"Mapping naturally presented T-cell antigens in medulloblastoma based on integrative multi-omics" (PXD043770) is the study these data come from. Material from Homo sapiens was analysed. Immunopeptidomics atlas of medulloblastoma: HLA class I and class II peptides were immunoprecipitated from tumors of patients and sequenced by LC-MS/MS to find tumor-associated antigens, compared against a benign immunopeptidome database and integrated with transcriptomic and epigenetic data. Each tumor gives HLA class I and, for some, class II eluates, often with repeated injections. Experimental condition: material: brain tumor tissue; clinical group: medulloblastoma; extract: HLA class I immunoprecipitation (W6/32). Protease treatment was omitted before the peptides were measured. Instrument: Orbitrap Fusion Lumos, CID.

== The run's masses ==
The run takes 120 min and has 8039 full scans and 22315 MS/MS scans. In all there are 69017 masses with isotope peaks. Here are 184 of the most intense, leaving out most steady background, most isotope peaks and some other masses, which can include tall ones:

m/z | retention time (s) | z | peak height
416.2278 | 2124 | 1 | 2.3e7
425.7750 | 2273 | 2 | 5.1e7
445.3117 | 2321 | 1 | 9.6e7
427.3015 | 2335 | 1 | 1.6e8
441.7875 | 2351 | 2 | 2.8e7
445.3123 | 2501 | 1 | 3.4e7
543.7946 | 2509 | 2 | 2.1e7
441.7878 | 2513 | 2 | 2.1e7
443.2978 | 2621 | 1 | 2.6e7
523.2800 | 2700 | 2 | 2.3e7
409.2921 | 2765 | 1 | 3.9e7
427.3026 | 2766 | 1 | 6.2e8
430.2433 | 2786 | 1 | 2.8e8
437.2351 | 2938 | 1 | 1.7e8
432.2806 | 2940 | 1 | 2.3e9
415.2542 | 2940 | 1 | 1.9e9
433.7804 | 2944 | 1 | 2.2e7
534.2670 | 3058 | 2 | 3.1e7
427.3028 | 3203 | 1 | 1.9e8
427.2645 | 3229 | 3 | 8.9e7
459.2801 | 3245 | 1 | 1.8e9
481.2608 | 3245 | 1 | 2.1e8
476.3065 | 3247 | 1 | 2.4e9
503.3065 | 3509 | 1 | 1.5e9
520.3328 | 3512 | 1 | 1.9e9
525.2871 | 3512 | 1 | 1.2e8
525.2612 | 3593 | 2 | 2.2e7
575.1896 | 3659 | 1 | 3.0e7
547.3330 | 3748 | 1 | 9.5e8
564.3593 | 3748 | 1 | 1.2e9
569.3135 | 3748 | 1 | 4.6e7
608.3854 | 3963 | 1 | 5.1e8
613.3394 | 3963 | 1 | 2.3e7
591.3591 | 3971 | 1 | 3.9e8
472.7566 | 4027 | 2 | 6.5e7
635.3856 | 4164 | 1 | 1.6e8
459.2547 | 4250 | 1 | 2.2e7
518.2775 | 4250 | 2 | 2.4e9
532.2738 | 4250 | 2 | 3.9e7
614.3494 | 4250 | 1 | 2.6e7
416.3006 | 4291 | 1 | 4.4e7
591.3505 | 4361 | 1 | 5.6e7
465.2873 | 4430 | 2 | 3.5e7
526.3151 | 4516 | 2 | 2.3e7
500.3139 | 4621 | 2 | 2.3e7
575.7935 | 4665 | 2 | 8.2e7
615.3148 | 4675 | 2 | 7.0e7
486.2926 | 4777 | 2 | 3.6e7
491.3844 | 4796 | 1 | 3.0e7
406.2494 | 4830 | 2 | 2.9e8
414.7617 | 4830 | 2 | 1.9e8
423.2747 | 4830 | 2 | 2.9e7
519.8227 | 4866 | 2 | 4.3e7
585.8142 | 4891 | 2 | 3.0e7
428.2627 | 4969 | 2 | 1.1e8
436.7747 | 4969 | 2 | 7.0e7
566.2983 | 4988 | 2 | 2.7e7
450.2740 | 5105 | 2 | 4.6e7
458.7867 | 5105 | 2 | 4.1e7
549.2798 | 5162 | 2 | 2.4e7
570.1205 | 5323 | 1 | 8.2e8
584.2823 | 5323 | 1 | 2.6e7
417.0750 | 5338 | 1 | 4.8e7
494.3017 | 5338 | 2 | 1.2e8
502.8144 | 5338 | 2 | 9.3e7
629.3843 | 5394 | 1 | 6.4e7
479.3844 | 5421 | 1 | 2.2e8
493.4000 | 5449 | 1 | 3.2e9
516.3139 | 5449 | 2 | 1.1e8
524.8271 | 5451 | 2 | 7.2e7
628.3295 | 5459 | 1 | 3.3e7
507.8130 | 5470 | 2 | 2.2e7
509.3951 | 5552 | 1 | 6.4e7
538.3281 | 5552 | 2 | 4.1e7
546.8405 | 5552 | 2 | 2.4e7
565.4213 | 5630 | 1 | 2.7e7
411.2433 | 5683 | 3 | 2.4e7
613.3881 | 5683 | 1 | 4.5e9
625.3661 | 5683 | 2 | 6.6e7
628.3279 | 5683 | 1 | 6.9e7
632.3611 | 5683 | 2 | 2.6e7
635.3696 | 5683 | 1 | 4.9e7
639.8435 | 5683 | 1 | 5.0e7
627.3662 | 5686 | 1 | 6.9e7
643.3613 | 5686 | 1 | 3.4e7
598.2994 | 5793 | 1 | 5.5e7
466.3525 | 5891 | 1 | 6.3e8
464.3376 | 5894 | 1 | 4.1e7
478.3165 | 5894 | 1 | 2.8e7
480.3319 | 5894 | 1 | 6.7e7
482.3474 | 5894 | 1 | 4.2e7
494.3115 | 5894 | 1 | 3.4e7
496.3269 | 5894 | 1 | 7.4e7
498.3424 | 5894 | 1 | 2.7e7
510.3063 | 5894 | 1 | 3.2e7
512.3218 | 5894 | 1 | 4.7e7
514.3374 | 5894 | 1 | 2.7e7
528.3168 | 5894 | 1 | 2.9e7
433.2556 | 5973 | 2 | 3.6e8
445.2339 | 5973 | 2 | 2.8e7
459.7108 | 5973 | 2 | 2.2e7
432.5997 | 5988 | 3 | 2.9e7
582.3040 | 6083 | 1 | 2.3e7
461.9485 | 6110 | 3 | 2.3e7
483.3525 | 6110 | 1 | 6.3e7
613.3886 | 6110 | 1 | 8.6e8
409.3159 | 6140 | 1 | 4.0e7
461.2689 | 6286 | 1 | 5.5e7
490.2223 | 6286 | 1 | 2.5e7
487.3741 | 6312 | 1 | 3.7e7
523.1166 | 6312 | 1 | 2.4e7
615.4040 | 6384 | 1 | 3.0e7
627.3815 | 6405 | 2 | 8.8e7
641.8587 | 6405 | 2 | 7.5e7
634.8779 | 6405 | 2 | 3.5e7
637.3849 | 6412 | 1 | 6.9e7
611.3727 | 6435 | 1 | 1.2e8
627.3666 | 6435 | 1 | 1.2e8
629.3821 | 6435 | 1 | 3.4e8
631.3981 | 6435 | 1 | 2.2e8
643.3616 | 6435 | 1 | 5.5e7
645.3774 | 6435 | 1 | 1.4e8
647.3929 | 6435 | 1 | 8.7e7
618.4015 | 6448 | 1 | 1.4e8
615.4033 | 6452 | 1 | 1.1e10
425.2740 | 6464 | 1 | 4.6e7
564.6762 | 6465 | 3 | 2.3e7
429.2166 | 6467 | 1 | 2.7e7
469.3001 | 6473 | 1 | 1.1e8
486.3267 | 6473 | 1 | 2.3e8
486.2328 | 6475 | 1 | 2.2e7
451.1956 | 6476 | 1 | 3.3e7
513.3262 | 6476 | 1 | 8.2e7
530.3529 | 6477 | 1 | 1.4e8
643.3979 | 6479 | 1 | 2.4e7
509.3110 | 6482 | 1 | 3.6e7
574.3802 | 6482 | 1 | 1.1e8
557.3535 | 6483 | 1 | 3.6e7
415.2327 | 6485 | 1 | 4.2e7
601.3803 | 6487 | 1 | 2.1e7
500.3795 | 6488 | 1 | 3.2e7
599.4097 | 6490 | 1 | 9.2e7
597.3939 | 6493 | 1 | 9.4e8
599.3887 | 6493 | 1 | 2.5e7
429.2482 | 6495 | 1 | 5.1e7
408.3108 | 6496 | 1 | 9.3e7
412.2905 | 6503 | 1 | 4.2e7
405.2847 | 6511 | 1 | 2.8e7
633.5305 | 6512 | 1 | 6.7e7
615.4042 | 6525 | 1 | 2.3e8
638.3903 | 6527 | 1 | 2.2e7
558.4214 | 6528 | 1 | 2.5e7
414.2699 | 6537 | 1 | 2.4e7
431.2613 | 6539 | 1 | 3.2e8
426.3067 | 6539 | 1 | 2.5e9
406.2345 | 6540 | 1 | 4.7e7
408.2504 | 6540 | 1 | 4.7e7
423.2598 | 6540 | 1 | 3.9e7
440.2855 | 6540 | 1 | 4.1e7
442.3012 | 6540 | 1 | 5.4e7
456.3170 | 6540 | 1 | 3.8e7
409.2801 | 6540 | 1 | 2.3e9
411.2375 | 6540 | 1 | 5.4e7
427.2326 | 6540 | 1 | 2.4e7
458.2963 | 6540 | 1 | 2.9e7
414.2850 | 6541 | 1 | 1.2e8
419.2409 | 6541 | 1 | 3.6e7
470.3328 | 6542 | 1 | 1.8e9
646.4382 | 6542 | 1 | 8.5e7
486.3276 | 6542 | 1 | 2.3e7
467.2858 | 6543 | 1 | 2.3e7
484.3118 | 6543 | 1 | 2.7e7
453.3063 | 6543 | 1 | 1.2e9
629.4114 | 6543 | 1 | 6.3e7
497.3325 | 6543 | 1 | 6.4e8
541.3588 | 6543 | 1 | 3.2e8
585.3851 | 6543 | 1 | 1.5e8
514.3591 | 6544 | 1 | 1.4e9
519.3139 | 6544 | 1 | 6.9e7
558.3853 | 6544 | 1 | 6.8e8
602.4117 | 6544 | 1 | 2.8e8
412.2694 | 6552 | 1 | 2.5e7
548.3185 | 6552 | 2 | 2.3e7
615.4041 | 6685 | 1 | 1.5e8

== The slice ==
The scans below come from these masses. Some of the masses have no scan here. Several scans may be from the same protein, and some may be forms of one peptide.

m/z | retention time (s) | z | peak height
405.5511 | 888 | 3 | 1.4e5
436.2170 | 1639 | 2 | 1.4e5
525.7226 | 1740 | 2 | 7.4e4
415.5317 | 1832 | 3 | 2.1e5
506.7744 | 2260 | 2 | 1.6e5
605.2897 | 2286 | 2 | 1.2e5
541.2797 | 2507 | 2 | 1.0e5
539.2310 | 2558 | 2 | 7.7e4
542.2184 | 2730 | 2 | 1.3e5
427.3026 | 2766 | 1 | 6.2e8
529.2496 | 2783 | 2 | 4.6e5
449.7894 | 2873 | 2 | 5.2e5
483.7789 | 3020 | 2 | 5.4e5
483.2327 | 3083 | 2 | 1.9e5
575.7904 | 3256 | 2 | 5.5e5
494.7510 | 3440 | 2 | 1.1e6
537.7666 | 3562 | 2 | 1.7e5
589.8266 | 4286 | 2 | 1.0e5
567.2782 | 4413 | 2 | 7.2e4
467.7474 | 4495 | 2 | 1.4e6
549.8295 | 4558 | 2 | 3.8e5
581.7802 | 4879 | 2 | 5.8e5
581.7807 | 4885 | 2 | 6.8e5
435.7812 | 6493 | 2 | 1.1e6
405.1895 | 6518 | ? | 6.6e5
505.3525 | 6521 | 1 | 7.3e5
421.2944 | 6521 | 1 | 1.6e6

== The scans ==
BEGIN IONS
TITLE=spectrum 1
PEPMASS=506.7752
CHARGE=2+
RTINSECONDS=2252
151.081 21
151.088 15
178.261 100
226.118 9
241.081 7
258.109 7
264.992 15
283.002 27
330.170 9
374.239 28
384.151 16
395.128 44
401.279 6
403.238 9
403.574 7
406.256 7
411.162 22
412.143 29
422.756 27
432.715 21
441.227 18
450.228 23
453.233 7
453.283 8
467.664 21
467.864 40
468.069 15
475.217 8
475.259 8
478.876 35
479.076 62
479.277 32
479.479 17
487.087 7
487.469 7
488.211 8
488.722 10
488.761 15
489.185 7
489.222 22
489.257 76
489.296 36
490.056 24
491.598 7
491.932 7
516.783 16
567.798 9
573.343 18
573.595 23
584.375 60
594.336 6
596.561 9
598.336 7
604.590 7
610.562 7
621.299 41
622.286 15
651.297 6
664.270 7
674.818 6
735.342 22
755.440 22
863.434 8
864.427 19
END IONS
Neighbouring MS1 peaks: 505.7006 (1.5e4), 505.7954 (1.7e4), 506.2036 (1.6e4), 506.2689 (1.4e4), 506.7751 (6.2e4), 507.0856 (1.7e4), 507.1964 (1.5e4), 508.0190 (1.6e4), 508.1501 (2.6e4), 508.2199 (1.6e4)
Peptide candidates:
1. QEGNPINKI (98%)
Protein: Protein TESPA1 (TESPA1, A2RU30)
Identified fragments: 374.239 = y3, 584.375 = y5, 755.440 = y7, 258.109 = b2, 441.227 = b8++, 241.081 = b2-NH3, 411.162 = b4-H2O, 412.143 = b4-NH3, 621.299 = b6-H2O, 622.286 = b6-NH3, 735.342 = b7-H2O, 863.434 = b8-H2O, 864.427 = b8-NH3, 432.715 = b8-NH3++, 453.283 = int PINK

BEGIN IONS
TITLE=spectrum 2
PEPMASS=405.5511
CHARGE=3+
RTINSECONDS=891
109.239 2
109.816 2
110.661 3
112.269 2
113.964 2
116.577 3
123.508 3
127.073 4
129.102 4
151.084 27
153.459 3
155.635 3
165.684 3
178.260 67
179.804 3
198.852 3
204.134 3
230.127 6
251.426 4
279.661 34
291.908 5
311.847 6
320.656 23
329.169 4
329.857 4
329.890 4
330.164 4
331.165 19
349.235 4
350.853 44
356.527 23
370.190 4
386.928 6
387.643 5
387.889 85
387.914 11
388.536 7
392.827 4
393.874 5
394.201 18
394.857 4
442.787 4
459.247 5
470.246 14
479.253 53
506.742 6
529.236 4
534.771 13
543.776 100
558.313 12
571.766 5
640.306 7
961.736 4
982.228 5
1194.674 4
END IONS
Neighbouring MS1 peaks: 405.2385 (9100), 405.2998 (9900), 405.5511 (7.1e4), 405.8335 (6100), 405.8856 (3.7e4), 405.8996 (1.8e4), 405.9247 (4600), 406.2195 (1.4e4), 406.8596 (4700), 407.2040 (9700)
Peptide candidates:
1. KEQRDVHRF (99%)
Protein: Ras-related GTP-binding protein A (RRAGA, Q7L523)
Identified fragments: 459.247 = y3, 230.127 = y3++, 558.313 = y4, 279.661 = y4++, 479.253 = y7++, 543.776 = y8++, 329.169 = b5++, 470.246 = y7-H2O++, 534.771 = y8-H2O++, 640.306 = b5-NH3, 320.656 = b5-NH3++, 370.190 = b6-NH3++, 529.236 = int EQRD

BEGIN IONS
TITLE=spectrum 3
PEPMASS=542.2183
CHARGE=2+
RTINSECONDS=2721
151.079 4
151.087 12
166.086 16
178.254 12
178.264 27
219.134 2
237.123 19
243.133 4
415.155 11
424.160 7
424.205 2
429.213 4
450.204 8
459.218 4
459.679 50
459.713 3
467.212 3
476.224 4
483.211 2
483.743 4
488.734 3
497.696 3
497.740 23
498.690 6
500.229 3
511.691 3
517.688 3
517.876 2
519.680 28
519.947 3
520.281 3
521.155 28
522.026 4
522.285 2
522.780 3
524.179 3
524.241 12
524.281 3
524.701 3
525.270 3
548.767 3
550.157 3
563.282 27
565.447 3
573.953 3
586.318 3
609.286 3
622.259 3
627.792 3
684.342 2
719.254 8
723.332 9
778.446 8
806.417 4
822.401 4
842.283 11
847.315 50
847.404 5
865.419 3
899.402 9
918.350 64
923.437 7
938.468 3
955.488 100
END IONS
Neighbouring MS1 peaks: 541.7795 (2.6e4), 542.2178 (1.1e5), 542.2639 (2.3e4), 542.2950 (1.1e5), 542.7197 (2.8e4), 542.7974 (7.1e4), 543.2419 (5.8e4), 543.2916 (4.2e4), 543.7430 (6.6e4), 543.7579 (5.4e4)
Peptide candidates:
1. M[Oxidation]EDEPTQAF (99%)
Protein: Mediator of DNA damage checkpoint protein 1 (MDC1, Q14676)
Identified fragments: 166.086 = y1, 237.123 = y2, 563.282 = y5, 521.155 = b4, 719.254 = b6, 847.315 = b7, 918.350 = b8

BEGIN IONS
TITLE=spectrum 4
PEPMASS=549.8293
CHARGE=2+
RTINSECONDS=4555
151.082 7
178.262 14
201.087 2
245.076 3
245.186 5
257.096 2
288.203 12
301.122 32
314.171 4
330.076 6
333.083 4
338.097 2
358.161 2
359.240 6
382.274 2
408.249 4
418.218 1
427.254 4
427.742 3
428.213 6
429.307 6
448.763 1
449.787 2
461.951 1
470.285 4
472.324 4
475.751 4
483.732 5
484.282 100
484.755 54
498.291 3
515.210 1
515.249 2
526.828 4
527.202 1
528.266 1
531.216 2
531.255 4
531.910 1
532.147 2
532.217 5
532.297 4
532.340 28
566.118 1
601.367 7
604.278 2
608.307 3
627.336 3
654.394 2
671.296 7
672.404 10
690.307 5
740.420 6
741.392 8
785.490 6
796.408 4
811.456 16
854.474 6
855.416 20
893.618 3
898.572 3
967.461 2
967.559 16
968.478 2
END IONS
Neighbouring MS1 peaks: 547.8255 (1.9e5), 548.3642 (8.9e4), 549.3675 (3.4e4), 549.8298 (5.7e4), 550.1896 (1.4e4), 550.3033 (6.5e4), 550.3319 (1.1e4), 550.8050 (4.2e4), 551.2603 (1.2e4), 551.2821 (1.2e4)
Peptide candidates:
1. AEILAEIARI (99%)
Protein: Anamorsin (CIAPIN1, Q6FI81)
Identified fragments: 288.203 = y2, 359.240 = y3, 472.324 = y4, 601.367 = y5, 672.404 = y6, 785.490 = y7, 898.572 = y8, 449.787 = y8++, 201.087 = b2, 314.171 = b3, 427.254 = b4, 498.291 = b5, 627.336 = b6, 740.420 = b7, 811.456 = b8, 967.559 = b9, 484.282 = b9++, 654.394 = y6-H2O

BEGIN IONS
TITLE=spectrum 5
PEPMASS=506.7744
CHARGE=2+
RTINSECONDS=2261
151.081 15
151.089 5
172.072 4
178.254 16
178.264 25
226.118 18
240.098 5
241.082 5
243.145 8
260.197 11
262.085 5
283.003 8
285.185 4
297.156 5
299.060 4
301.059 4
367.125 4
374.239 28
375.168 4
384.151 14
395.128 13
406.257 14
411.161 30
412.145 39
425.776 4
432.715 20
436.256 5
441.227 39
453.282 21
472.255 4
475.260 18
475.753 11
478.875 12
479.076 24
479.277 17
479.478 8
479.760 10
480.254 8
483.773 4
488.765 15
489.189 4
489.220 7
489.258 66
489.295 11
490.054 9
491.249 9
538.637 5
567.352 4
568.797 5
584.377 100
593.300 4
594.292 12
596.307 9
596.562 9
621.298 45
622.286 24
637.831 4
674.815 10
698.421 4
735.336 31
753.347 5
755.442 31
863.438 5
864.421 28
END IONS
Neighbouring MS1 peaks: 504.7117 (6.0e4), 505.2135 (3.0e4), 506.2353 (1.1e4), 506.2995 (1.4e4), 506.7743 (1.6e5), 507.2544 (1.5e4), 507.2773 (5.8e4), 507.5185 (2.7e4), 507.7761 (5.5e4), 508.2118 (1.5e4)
Same precursor as scan 1 and at about the same time. Recurring here: that scan's b8++, y3, y5 and y7.
Peptide candidates:
1. QEGNPINKI (99%)
Protein: Protein TESPA1 (TESPA1, A2RU30)
Identified fragments: 260.197 = y2, 374.239 = y3, 584.377 = y5, 698.421 = y6, 755.442 = y7, 753.347 = b7, 441.227 = b8++, 567.352 = y5-NH3, 240.098 = b2-H2O, 241.082 = b2-NH3, 411.161 = b4-H2O, 412.145 = b4-NH3, 621.298 = b6-H2O, 622.286 = b6-NH3, 735.336 = b7-H2O, 863.438 = b8-H2O, 864.421 = b8-NH3, 432.715 = b8-NH3++, 172.072 = int GN, 243.145 = int NK, 453.282 = int PINK

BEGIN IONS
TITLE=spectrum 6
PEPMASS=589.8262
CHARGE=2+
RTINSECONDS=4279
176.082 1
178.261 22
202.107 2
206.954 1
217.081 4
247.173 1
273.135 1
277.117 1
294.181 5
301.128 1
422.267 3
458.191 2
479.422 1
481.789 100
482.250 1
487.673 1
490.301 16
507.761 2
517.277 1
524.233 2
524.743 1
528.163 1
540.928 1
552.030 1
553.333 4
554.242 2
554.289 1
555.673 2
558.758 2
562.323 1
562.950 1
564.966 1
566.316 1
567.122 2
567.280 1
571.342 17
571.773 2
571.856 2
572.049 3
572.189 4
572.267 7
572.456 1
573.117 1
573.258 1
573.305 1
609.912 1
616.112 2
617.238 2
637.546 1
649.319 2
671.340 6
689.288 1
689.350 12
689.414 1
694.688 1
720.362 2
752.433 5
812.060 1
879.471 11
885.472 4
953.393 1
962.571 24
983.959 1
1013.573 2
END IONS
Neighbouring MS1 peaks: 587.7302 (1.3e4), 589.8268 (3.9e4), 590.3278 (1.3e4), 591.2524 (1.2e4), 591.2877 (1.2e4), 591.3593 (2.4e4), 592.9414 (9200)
Peptide candidates:
1. SEPLYVPVKF (99%)
Protein: Solute carrier family 35 member F5 (SLC35F5, Q8WV83)
Identified fragments: 294.181 = y2, 490.301 = y4, 752.433 = y6, 962.571 = y8, 481.789 = y8++, 217.081 = b2, 689.350 = b6, 885.472 = b8, 1013.573 = b9, 572.267 = b5-H2O, 671.340 = b6-H2O

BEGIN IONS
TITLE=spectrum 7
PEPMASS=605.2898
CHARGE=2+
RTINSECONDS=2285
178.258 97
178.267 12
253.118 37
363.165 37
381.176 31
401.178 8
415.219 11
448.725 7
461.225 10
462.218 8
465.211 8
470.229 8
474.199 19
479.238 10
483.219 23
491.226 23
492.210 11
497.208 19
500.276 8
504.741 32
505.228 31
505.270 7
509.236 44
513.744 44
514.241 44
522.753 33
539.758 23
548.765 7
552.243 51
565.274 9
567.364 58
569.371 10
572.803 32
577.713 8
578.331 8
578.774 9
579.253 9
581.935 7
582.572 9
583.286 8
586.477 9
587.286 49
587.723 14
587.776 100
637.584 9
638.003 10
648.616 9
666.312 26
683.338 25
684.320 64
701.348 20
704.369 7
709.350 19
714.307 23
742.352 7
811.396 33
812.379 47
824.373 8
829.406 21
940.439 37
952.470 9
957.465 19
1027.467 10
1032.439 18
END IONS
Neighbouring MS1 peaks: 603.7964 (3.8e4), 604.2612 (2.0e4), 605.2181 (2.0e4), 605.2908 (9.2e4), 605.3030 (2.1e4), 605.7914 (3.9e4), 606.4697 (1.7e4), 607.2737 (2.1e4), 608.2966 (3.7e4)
Peptide candidates:
1. QEKDSIQQSF (99%)
Protein: Serologically defined colon cancer antigen 8 (SDCCAG8, Q86SQ7)
Identified fragments: 253.118 = y2, 381.176 = y3, 509.236 = y4, 709.350 = y6, 824.373 = y7, 952.470 = y8, 701.348 = b6, 829.406 = b7, 957.465 = b8, 479.238 = b8++, 522.753 = b9++, 363.165 = y3-H2O, 491.226 = y4-H2O, 492.210 = y4-NH3, 483.219 = b4-H2O, 683.338 = b6-H2O, 684.320 = b6-NH3, 811.396 = b7-H2O, 812.379 = b7-NH3, 940.439 = b8-NH3, 470.229 = b8-H2O++, 1027.467 = b9-NH3, 513.744 = b9-H2O++, 514.241 = b9-NH3++

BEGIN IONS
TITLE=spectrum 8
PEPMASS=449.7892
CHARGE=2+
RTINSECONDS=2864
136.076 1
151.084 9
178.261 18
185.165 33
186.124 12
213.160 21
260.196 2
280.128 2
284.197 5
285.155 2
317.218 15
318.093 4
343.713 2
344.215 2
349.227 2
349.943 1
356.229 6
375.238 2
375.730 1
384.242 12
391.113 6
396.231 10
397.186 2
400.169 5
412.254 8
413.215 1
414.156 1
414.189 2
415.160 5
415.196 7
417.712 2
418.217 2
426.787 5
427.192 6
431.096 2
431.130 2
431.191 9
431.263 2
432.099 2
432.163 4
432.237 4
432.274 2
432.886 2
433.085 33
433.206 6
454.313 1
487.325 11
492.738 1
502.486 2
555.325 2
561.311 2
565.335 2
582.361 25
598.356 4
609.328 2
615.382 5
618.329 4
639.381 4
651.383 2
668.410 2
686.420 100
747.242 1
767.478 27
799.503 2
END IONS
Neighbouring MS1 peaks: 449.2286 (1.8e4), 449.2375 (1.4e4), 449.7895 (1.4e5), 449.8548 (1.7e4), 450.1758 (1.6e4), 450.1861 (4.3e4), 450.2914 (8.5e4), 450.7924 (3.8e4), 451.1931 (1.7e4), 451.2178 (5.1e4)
Peptide candidates:
1. VIAQGIGKL (99%)
Protein: Large ribosomal subunit protein P2 (RPLP2, P05387)
Identified fragments: 260.196 = y2, 317.218 = y3, 487.325 = y5, 615.382 = y6, 686.420 = y7, 343.713 = y7++, 799.503 = y8, 213.160 = b2, 284.197 = b3, 412.254 = b4, 582.361 = b6, 639.381 = b7, 767.478 = b8, 384.242 = b8++, 598.356 = y6-NH3, 565.335 = b6-NH3, 375.238 = b8-H2O++, 375.730 = b8-NH3++, 185.165 = a2, 186.124 = int GK, 356.229 = int GIGK

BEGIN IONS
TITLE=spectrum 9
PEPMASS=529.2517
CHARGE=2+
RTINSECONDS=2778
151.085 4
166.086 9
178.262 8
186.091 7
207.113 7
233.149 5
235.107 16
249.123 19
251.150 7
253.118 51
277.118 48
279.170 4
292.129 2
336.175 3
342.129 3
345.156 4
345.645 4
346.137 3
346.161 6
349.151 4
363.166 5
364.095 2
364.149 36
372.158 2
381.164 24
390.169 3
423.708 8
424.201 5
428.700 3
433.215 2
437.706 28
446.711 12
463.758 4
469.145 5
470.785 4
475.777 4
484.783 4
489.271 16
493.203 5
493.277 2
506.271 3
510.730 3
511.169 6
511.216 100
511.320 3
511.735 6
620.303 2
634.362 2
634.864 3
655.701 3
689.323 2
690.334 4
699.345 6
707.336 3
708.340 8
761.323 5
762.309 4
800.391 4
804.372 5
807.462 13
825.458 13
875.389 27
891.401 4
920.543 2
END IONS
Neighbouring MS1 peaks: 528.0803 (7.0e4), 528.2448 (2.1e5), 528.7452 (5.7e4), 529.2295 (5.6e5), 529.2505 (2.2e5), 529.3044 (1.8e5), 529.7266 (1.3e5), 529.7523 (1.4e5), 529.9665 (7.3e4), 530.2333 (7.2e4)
Peptide candidates:
1. QETPDHAIF (95%)
Protein: Adipocyte enhancer-binding protein 1 (AEBP1, Q8IUX7)
Identified fragments: 166.086 = y1, 279.170 = y2, 699.345 = y6, 800.391 = y7, 390.169 = b7++, 446.711 = b8++, 342.129 = b3-NH3, 345.645 = b6-H2O++, 346.137 = b6-NH3++, 761.323 = b7-H2O, 762.309 = b7-NH3, 381.164 = b7-H2O++, 875.389 = b8-NH3, 437.706 = b8-H2O++

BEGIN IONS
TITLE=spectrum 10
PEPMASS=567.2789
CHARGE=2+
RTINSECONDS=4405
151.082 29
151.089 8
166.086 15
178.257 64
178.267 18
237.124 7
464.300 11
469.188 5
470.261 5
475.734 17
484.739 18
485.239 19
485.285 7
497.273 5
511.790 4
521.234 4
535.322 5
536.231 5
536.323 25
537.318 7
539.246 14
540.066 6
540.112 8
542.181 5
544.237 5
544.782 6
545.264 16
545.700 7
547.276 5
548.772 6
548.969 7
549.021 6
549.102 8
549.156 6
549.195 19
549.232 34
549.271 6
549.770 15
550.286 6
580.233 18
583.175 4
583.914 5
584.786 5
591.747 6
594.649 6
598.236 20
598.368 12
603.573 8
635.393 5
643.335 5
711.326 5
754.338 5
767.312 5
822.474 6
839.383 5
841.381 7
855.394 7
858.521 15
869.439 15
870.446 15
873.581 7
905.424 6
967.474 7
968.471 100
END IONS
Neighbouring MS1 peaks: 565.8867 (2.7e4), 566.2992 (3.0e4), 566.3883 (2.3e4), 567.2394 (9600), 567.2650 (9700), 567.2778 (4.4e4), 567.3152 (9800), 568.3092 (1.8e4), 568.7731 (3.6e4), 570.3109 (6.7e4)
Peptide candidates:
1. [Gln->pyro-Glu]-QEEEVRTLF (95%)
Protein: RNA-binding protein with multiple splicing (RBPMS, Q93062)
Identified fragments: 166.086 = y1, 536.323 = y4, 635.393 = y5, 598.236 = b5, 754.338 = b6, 855.394 = b7, 968.471 = b8, 484.739 = b8++, 580.233 = b5-H2O, 475.734 = b8-H2O++, 485.239 = b8++ isotope

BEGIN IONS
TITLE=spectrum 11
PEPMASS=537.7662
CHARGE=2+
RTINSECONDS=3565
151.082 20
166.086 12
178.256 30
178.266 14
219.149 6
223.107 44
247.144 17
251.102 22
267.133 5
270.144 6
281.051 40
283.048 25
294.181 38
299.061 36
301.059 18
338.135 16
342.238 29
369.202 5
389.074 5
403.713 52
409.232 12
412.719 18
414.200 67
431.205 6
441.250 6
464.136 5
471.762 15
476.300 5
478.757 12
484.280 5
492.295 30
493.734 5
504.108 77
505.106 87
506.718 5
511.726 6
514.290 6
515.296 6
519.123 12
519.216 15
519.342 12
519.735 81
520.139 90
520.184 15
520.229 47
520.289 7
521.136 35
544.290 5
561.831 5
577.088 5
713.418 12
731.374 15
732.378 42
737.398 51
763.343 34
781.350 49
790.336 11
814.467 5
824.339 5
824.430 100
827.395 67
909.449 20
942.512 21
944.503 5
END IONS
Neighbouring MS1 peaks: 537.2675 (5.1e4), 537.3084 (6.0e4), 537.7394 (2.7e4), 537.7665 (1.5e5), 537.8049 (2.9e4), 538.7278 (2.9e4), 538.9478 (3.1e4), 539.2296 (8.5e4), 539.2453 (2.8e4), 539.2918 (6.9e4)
Peptide candidates:
1. SYSPQAFKF (99%)
Protein: Serine/threonine-protein kinase LATS1 (LATS1, O95835)
Identified fragments: 166.086 = y1, 294.181 = y2, 441.250 = y3, 737.398 = y6, 369.202 = y6++, 824.430 = y7, 412.719 = y7++, 251.102 = b2, 338.135 = b3, 781.350 = b7, 909.449 = b8, 403.713 = y7-H2O++, 763.343 = b7-H2O, 223.107 = a2

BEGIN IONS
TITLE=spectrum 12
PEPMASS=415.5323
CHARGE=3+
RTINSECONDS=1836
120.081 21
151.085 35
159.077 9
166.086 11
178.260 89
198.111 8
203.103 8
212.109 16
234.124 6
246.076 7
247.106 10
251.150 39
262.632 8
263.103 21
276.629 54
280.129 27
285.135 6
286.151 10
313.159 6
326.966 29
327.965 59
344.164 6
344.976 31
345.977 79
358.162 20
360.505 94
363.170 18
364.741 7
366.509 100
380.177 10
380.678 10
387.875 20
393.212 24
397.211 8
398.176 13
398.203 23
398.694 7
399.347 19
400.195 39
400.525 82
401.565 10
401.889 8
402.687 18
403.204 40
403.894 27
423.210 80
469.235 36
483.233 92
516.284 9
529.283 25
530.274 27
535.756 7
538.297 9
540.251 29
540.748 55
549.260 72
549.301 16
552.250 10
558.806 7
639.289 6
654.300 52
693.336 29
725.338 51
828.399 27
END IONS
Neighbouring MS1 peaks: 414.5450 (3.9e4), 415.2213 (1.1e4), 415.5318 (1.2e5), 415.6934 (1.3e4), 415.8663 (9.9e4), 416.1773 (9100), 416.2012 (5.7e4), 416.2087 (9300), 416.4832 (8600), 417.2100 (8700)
Peptide candidates:
1. HERESVGFHF (90%)
Protein: Testis-expressed protein 11 (TEX11, Q8IYF3)
Identified fragments: 166.086 = y1, 693.336 = y6, 423.210 = b3, 212.109 = b3++, 552.250 = b4, 276.629 = b4++, 639.289 = b5, 540.251 = b9++, 285.135 = y2-H2O, 402.687 = y7-H2O++, 203.103 = b3-H2O++, 120.081 = imm(F)

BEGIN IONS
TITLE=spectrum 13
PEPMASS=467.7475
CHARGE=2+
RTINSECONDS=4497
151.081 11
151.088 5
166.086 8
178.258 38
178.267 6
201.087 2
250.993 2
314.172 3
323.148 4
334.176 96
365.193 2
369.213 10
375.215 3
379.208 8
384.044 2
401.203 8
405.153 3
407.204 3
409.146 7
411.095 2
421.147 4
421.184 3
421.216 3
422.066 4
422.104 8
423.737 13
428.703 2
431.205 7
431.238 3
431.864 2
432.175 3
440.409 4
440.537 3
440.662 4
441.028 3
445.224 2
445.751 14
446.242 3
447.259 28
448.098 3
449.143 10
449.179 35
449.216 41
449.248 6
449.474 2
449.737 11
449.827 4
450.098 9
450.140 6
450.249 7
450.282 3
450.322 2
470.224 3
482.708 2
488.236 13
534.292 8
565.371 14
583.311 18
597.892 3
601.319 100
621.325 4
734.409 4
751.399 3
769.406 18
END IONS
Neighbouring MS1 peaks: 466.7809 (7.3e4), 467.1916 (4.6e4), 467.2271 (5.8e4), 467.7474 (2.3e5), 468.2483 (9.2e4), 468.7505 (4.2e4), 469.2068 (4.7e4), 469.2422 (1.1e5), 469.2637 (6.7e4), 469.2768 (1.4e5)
Peptide candidates:
1. AELSSLPAF (99%)
Protein: Myocyte-specific enhancer factor 2D (MEF2D, Q14814)
Identified fragments: 166.086 = y1, 334.176 = y3, 447.259 = y4, 534.292 = y5, 621.325 = y6, 734.409 = y7, 201.087 = b2, 314.172 = b3, 401.203 = b4, 488.236 = b5, 601.319 = b6, 769.406 = b8, 470.224 = b5-H2O, 583.311 = b6-H2O, 751.399 = b8-H2O, 369.213 = int SLPA

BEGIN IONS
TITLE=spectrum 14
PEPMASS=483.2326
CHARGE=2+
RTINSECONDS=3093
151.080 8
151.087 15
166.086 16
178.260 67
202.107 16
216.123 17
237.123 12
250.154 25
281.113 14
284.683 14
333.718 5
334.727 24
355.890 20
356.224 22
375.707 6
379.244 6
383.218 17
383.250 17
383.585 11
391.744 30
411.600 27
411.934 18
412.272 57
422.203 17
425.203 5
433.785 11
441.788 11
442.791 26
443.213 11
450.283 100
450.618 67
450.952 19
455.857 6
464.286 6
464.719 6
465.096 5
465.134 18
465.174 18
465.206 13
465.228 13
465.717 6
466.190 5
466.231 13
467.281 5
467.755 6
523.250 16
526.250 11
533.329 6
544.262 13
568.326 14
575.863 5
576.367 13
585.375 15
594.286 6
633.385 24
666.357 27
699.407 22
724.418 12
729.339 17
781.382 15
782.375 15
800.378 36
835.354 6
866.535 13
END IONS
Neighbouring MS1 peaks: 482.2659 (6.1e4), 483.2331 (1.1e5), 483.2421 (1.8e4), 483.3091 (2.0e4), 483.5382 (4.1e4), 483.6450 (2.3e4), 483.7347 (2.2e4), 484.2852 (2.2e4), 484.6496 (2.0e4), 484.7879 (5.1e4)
Peptide candidates:
1. EEIATGQAF (99%)
Protein: Adipocyte enhancer-binding protein 1 (AEBP1, Q8IUX7)
Identified fragments: 166.086 = y1, 237.123 = y2, 422.203 = y4, 523.250 = y5, 594.286 = y6, 443.213 = b4, 544.262 = b5, 729.339 = b7, 800.378 = b8, 425.203 = b4-H2O, 526.250 = b5-H2O

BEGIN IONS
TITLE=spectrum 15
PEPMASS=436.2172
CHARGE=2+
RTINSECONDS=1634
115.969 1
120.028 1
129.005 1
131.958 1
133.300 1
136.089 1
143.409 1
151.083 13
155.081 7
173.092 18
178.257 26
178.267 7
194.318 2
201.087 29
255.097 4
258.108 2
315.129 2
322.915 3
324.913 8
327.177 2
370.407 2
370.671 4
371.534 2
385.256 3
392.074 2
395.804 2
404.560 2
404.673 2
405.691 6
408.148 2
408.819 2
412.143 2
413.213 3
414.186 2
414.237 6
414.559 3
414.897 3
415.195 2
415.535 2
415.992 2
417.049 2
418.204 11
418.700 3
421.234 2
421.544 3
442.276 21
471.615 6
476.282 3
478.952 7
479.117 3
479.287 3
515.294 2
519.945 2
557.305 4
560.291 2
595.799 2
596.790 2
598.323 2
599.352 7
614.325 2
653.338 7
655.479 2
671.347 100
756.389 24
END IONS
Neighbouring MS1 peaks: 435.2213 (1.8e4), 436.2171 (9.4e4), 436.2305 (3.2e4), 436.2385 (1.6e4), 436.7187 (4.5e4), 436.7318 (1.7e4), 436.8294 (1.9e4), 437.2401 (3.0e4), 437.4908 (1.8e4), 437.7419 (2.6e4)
Peptide candidates:
1. AEGGDGPRL (99%)
Protein: Arginine/serine-rich protein PNISR (PNISR, Q8TF01)
Identified fragments: 385.256 = y3, 442.276 = y4, 557.305 = y5, 614.325 = y6, 671.347 = y7, 201.087 = b2, 258.108 = b3, 315.129 = b4, 370.671 = b8++, 653.338 = y7-H2O, 412.143 = b5-H2O, 173.092 = a2, 155.081 = int GP

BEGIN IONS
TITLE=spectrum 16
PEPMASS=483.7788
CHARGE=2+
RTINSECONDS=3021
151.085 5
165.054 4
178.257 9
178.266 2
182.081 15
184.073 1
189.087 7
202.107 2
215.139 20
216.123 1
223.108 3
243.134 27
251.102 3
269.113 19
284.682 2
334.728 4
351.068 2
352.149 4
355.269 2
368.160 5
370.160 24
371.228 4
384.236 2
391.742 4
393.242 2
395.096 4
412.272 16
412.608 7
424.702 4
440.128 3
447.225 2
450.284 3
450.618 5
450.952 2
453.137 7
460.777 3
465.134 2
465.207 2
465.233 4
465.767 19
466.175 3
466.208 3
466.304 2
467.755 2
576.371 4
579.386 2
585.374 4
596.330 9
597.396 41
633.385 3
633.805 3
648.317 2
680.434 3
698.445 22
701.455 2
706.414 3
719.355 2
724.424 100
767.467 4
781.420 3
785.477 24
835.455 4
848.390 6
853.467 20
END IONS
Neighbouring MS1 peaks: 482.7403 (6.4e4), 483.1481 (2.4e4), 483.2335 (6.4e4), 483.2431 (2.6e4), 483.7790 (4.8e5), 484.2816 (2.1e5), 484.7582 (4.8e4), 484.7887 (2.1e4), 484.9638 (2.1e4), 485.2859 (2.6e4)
Peptide candidates:
1. IEKLLTSY (99%)
Protein: Cold shock domain-containing protein E1 (CSDE1, O75534)
Identified fragments: 182.081 = y1, 269.113 = y2, 370.160 = y3, 596.330 = y5, 724.424 = y6, 853.467 = y7, 243.134 = b2, 371.228 = b3, 597.396 = b5, 698.445 = b6, 785.477 = b7, 393.242 = b7++, 251.102 = y2-H2O, 352.149 = y3-H2O, 465.233 = y4-H2O, 706.414 = y6-H2O, 835.455 = y7-H2O, 466.304 = b4-H2O, 579.386 = b5-H2O, 680.434 = b6-H2O, 767.467 = b7-H2O, 384.236 = b7-H2O++, 215.139 = a2, 189.087 = int TS, 355.269 = int KLL

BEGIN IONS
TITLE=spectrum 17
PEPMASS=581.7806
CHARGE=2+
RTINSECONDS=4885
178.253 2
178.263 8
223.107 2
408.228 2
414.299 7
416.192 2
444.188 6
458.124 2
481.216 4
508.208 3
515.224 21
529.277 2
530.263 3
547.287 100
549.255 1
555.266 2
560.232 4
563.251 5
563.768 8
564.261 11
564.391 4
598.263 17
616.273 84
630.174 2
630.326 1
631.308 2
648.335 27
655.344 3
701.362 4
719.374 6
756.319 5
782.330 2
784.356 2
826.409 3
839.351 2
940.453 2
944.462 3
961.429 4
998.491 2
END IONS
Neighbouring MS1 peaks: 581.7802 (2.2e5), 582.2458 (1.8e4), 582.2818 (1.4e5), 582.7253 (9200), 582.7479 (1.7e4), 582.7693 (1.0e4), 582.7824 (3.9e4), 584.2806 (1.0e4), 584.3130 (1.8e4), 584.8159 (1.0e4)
Peptide candidates:
1. AEGWATPLNGF (99%)
Protein: Bifunctional 3'-phosphoadenosine 5'-phosphosulfate synthase 1 (PAPSS1, O43252)
Identified fragments: 223.107 = y2, 547.287 = y5, 648.335 = y6, 719.374 = y7, 444.188 = b4, 515.224 = b5, 616.273 = b6, 826.409 = b8, 940.453 = b9, 530.263 = y5-NH3, 630.326 = y6-H2O, 631.308 = y6-NH3, 701.362 = y7-H2O, 944.462 = y9-H2O, 598.263 = b6-H2O, 416.192 = a4

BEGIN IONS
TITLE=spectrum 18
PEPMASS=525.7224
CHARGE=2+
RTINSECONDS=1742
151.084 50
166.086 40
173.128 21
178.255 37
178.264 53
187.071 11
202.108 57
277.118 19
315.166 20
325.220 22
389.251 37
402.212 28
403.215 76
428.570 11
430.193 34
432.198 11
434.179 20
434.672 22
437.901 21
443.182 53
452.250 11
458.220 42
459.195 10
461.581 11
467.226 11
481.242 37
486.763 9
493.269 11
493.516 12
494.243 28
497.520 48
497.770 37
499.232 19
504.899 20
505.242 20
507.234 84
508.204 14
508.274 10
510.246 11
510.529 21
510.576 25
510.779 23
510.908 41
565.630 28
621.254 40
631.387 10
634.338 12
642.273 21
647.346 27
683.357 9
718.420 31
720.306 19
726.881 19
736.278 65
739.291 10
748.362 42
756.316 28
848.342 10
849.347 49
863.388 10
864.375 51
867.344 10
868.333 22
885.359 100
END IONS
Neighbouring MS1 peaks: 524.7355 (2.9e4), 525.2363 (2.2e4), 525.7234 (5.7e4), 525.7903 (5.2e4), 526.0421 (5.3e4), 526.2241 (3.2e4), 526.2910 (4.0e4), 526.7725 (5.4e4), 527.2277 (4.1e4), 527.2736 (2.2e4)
Peptide candidates:
1. GEKDPDNEF (99%)
Protein: Dedicator of cytokinesis protein 5 (DOCK5, Q9H7D0)
Identified fragments: 166.086 = y1, 621.254 = y5, 736.278 = y6, 864.375 = y7, 187.071 = b2, 315.166 = b3, 430.193 = b4, 642.273 = b6, 756.316 = b7, 885.359 = b8, 443.182 = b8++, 277.118 = y2-H2O, 739.291 = b7-NH3, 867.344 = b8-H2O, 868.333 = b8-NH3, 434.179 = b8-H2O++, 434.672 = b8-NH3++

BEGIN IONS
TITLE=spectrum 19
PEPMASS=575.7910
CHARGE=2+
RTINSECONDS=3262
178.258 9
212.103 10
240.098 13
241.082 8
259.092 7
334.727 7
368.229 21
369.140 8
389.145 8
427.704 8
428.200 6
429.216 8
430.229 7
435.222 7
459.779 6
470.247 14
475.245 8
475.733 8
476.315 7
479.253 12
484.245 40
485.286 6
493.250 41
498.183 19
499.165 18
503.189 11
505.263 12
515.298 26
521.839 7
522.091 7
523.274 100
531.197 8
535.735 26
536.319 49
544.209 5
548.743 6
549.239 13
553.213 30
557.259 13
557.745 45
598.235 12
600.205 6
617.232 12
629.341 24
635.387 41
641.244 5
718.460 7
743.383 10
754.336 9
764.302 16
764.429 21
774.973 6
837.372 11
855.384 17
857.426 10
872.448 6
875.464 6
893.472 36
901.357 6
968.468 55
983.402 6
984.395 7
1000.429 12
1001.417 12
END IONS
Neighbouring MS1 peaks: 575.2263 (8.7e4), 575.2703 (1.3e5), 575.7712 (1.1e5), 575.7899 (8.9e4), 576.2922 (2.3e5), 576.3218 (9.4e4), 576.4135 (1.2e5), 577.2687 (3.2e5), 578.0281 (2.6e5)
Against scan 10, this peptide measures about 17.02 Da heavier. Recurring here: that scan's y4 and y5. Shifted by that mass, divided by the ion's charge: that scan's b8++ to 493.250.
Peptide candidates:
1. QEEEVRTLF (99%)
Protein: RNA-binding protein with multiple splicing (RBPMS, Q93062)
Identified fragments: 536.319 = y4, 635.387 = y5, 764.429 = y6, 893.472 = y7, 493.250 = b8++, 875.464 = y7-H2O, 240.098 = b2-H2O, 241.082 = b2-NH3, 369.140 = b3-H2O, 498.183 = b4-H2O, 499.165 = b4-NH3, 598.235 = b5-NH3, 754.336 = b6-NH3, 855.384 = b7-NH3, 427.704 = b7-H2O++, 428.200 = b7-NH3++, 968.468 = b8-NH3, 484.245 = b8-H2O++
Probably co-isolated: EYNNNFHVL (2+, m/z 575.27): 368.229 = y3, 515.298 = y4, 629.341 = y5, 743.383 = y6, 857.426 = y7

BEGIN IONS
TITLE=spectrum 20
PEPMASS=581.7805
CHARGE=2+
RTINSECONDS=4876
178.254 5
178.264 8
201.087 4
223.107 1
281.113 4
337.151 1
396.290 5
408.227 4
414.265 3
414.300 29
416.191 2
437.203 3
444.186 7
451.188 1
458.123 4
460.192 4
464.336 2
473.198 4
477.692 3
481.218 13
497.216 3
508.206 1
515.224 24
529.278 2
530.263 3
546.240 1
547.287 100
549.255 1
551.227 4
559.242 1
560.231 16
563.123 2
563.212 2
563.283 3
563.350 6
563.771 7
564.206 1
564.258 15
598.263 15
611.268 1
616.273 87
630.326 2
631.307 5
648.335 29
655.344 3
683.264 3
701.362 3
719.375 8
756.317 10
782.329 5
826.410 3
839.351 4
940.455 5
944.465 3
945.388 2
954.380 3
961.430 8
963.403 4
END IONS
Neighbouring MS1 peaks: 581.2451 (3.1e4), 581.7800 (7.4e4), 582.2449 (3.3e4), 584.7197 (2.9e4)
The same precursor as scan 17 and at about the same time. Recurring here: scan 17's b5, b6, b8, b9, y2, y5, y6 and y7.
Peptide candidates:
1. AEGWATPLNGF (99%)
Protein: Bifunctional 3'-phosphoadenosine 5'-phosphosulfate synthase 1 (PAPSS1, O43252)
Identified fragments: 223.107 = y2, 337.151 = y3, 547.287 = y5, 648.335 = y6, 719.375 = y7, 201.087 = b2, 444.186 = b4, 515.224 = b5, 616.273 = b6, 826.410 = b8, 940.455 = b9, 530.263 = y5-NH3, 630.326 = y6-H2O, 631.307 = y6-NH3, 701.362 = y7-H2O, 944.465 = y9-H2O, 497.216 = b5-H2O, 598.263 = b6-H2O, 416.191 = a4

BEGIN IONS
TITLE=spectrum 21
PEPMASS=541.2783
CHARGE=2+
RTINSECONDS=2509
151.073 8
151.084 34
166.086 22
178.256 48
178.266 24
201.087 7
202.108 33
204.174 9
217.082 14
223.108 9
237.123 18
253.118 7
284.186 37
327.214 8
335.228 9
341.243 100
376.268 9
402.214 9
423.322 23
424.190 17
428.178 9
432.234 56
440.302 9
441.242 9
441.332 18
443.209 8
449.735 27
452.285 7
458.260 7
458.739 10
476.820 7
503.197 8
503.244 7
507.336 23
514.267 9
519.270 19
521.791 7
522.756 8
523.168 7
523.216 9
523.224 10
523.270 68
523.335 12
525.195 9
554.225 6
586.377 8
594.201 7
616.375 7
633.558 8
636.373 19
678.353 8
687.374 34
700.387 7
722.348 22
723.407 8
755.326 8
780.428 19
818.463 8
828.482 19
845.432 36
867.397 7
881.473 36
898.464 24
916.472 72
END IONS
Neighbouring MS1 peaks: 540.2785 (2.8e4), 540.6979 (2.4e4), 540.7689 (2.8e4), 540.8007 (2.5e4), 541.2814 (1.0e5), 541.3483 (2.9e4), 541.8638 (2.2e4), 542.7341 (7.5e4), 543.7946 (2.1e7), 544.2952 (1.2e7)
Peptide candidates:
1. AETGSGKTLAF (99%)
Protein: ATP-dependent RNA helicase DDX24 (DDX24, Q9GZR7)
Identified fragments: 166.086 = y1, 237.123 = y2, 636.373 = y6, 723.407 = y7, 780.428 = y8, 881.473 = y9, 441.242 = y9++, 201.087 = b2, 845.432 = b9, 916.472 = b10, 458.739 = b10++, 432.234 = y9-H2O++, 428.178 = b5-H2O, 898.464 = b10-H2O, 449.735 = b10-H2O++

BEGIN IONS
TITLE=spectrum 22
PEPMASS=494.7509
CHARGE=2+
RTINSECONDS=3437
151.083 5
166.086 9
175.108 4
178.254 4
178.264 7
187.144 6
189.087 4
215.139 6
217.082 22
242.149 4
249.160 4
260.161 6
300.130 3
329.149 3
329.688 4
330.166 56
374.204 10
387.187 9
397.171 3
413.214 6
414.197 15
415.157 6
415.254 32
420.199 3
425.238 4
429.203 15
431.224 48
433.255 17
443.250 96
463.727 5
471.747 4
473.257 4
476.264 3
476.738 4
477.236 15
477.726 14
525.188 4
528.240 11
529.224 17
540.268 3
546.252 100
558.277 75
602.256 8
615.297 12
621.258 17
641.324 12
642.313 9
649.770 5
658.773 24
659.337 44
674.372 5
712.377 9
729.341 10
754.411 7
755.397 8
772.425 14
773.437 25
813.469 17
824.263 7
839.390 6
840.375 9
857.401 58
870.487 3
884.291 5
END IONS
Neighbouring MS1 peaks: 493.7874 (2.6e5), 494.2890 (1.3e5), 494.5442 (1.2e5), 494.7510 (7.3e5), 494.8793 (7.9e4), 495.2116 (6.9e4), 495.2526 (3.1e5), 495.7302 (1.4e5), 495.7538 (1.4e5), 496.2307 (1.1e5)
Peptide candidates:
1. SEILDGNQL (99%)
Protein: Cold shock domain-containing protein E1 (CSDE1, O75534)
Identified fragments: 260.161 = y2, 374.204 = y3, 431.224 = y4, 546.252 = y5, 659.337 = y6, 772.425 = y7, 217.082 = b2, 330.166 = b3, 443.250 = b4, 558.277 = b5, 615.297 = b6, 729.341 = b7, 857.401 = b8, 242.149 = y2-H2O, 413.214 = y4-H2O, 414.197 = y4-NH3, 528.240 = y5-H2O, 529.224 = y5-NH3, 641.324 = y6-H2O, 642.313 = y6-NH3, 754.411 = y7-H2O, 755.397 = y7-NH3, 425.238 = b4-H2O, 540.268 = b5-H2O, 839.390 = b8-H2O, 840.375 = b8-NH3, 189.087 = a2, 415.254 = a4, 300.130 = int GNQ, 415.157 = int DGNQ

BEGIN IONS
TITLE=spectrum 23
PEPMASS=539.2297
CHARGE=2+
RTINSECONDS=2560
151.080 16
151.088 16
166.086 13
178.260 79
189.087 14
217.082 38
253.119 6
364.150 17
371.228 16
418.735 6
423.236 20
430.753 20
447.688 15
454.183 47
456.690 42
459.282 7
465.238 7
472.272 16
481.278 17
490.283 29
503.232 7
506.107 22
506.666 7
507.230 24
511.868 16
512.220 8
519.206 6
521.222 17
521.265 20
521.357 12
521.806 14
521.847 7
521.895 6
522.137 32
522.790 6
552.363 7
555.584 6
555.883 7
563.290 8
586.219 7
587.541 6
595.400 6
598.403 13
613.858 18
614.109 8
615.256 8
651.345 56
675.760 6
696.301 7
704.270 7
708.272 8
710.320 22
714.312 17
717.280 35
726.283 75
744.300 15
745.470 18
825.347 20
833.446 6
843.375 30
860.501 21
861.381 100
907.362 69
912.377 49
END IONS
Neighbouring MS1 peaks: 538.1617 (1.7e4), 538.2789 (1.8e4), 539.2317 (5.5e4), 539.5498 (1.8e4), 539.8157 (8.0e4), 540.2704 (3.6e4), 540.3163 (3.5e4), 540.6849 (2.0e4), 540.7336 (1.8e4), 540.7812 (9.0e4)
Peptide candidates:
1. SEFKAM[Oxidation]DSF (99%)
Protein: Catenin alpha-2 (CTNNA2, P26232)
Identified fragments: 166.086 = y1, 253.119 = y2, 586.219 = y5, 714.312 = y6, 861.381 = y7, 217.082 = b2, 364.150 = b3, 710.320 = b6, 825.347 = b7, 912.377 = b8, 456.690 = b8++, 696.301 = y6-H2O, 843.375 = y7-H2O, 447.688 = b8-H2O++, 189.087 = a2, 507.230 = precursor-CH4SO++

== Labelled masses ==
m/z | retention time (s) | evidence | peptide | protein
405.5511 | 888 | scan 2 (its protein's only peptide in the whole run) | KEQRDVHRF | RRAGA (rests on one peptide)
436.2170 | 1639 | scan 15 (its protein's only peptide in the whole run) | AEGGDGPRL | PNISR (rests on one peptide)
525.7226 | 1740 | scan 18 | GEKDPDNEF | DOCK5
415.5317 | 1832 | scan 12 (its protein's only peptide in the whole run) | HERESVGFHF | TEX11 (rests on one peptide)
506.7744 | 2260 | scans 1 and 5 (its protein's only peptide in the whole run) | QEGNPINKI | TESPA1 (rests on one peptide)
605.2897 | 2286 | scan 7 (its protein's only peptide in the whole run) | QEKDSIQQSF | SDCCAG8 (rests on one peptide)
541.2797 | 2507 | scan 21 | AETGSGKTLAF | DDX24
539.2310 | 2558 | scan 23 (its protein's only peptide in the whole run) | SEFKAM[Oxidation]DSF | CTNNA2 (rests on one peptide)
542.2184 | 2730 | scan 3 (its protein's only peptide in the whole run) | M[Oxidation]EDEPTQAF | MDC1 (rests on one peptide)
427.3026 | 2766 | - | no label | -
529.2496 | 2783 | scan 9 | QETPDHAIF | AEBP1
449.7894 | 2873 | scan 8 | VIAQGIGKL | RPLP2
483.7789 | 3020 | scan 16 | IEKLLTSY | CSDE1
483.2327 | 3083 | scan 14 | EEIATGQAF | AEBP1
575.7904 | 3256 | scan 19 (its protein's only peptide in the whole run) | QEEEVRTLF | RBPMS (rests on one peptide)
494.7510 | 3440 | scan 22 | SEILDGNQL | CSDE1
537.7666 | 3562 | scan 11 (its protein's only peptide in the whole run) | SYSPQAFKF | LATS1 (rests on one peptide)
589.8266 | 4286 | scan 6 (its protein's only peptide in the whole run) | SEPLYVPVKF | SLC35F5 (rests on one peptide)
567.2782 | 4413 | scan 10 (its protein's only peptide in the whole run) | [Gln->pyro-Glu]-QEEEVRTLF | RBPMS (rests on one peptide)
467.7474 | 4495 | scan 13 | AELSSLPAF | MEF2D
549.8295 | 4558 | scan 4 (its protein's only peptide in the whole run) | AEILAEIARI | CIAPIN1 (rests on one peptide)
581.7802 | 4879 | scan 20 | AEGWATPLNGF | PAPSS1
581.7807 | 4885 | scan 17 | AEGWATPLNGF | PAPSS1
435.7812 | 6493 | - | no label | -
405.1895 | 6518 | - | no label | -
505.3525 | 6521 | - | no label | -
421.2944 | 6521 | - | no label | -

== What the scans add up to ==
- Scans 9 and 14: 2 peptides of Adipocyte enhancer-binding protein 1 (AEBP1, Q8IUX7). These scans cover residues 804-812 and 1135-1143 of its 1158 residues.
- Scans 16 and 22: 2 peptides of Cold shock domain-containing protein E1 (CSDE1, O75534). These scans cover residues 30-37 and 377-385 of its 798 residues.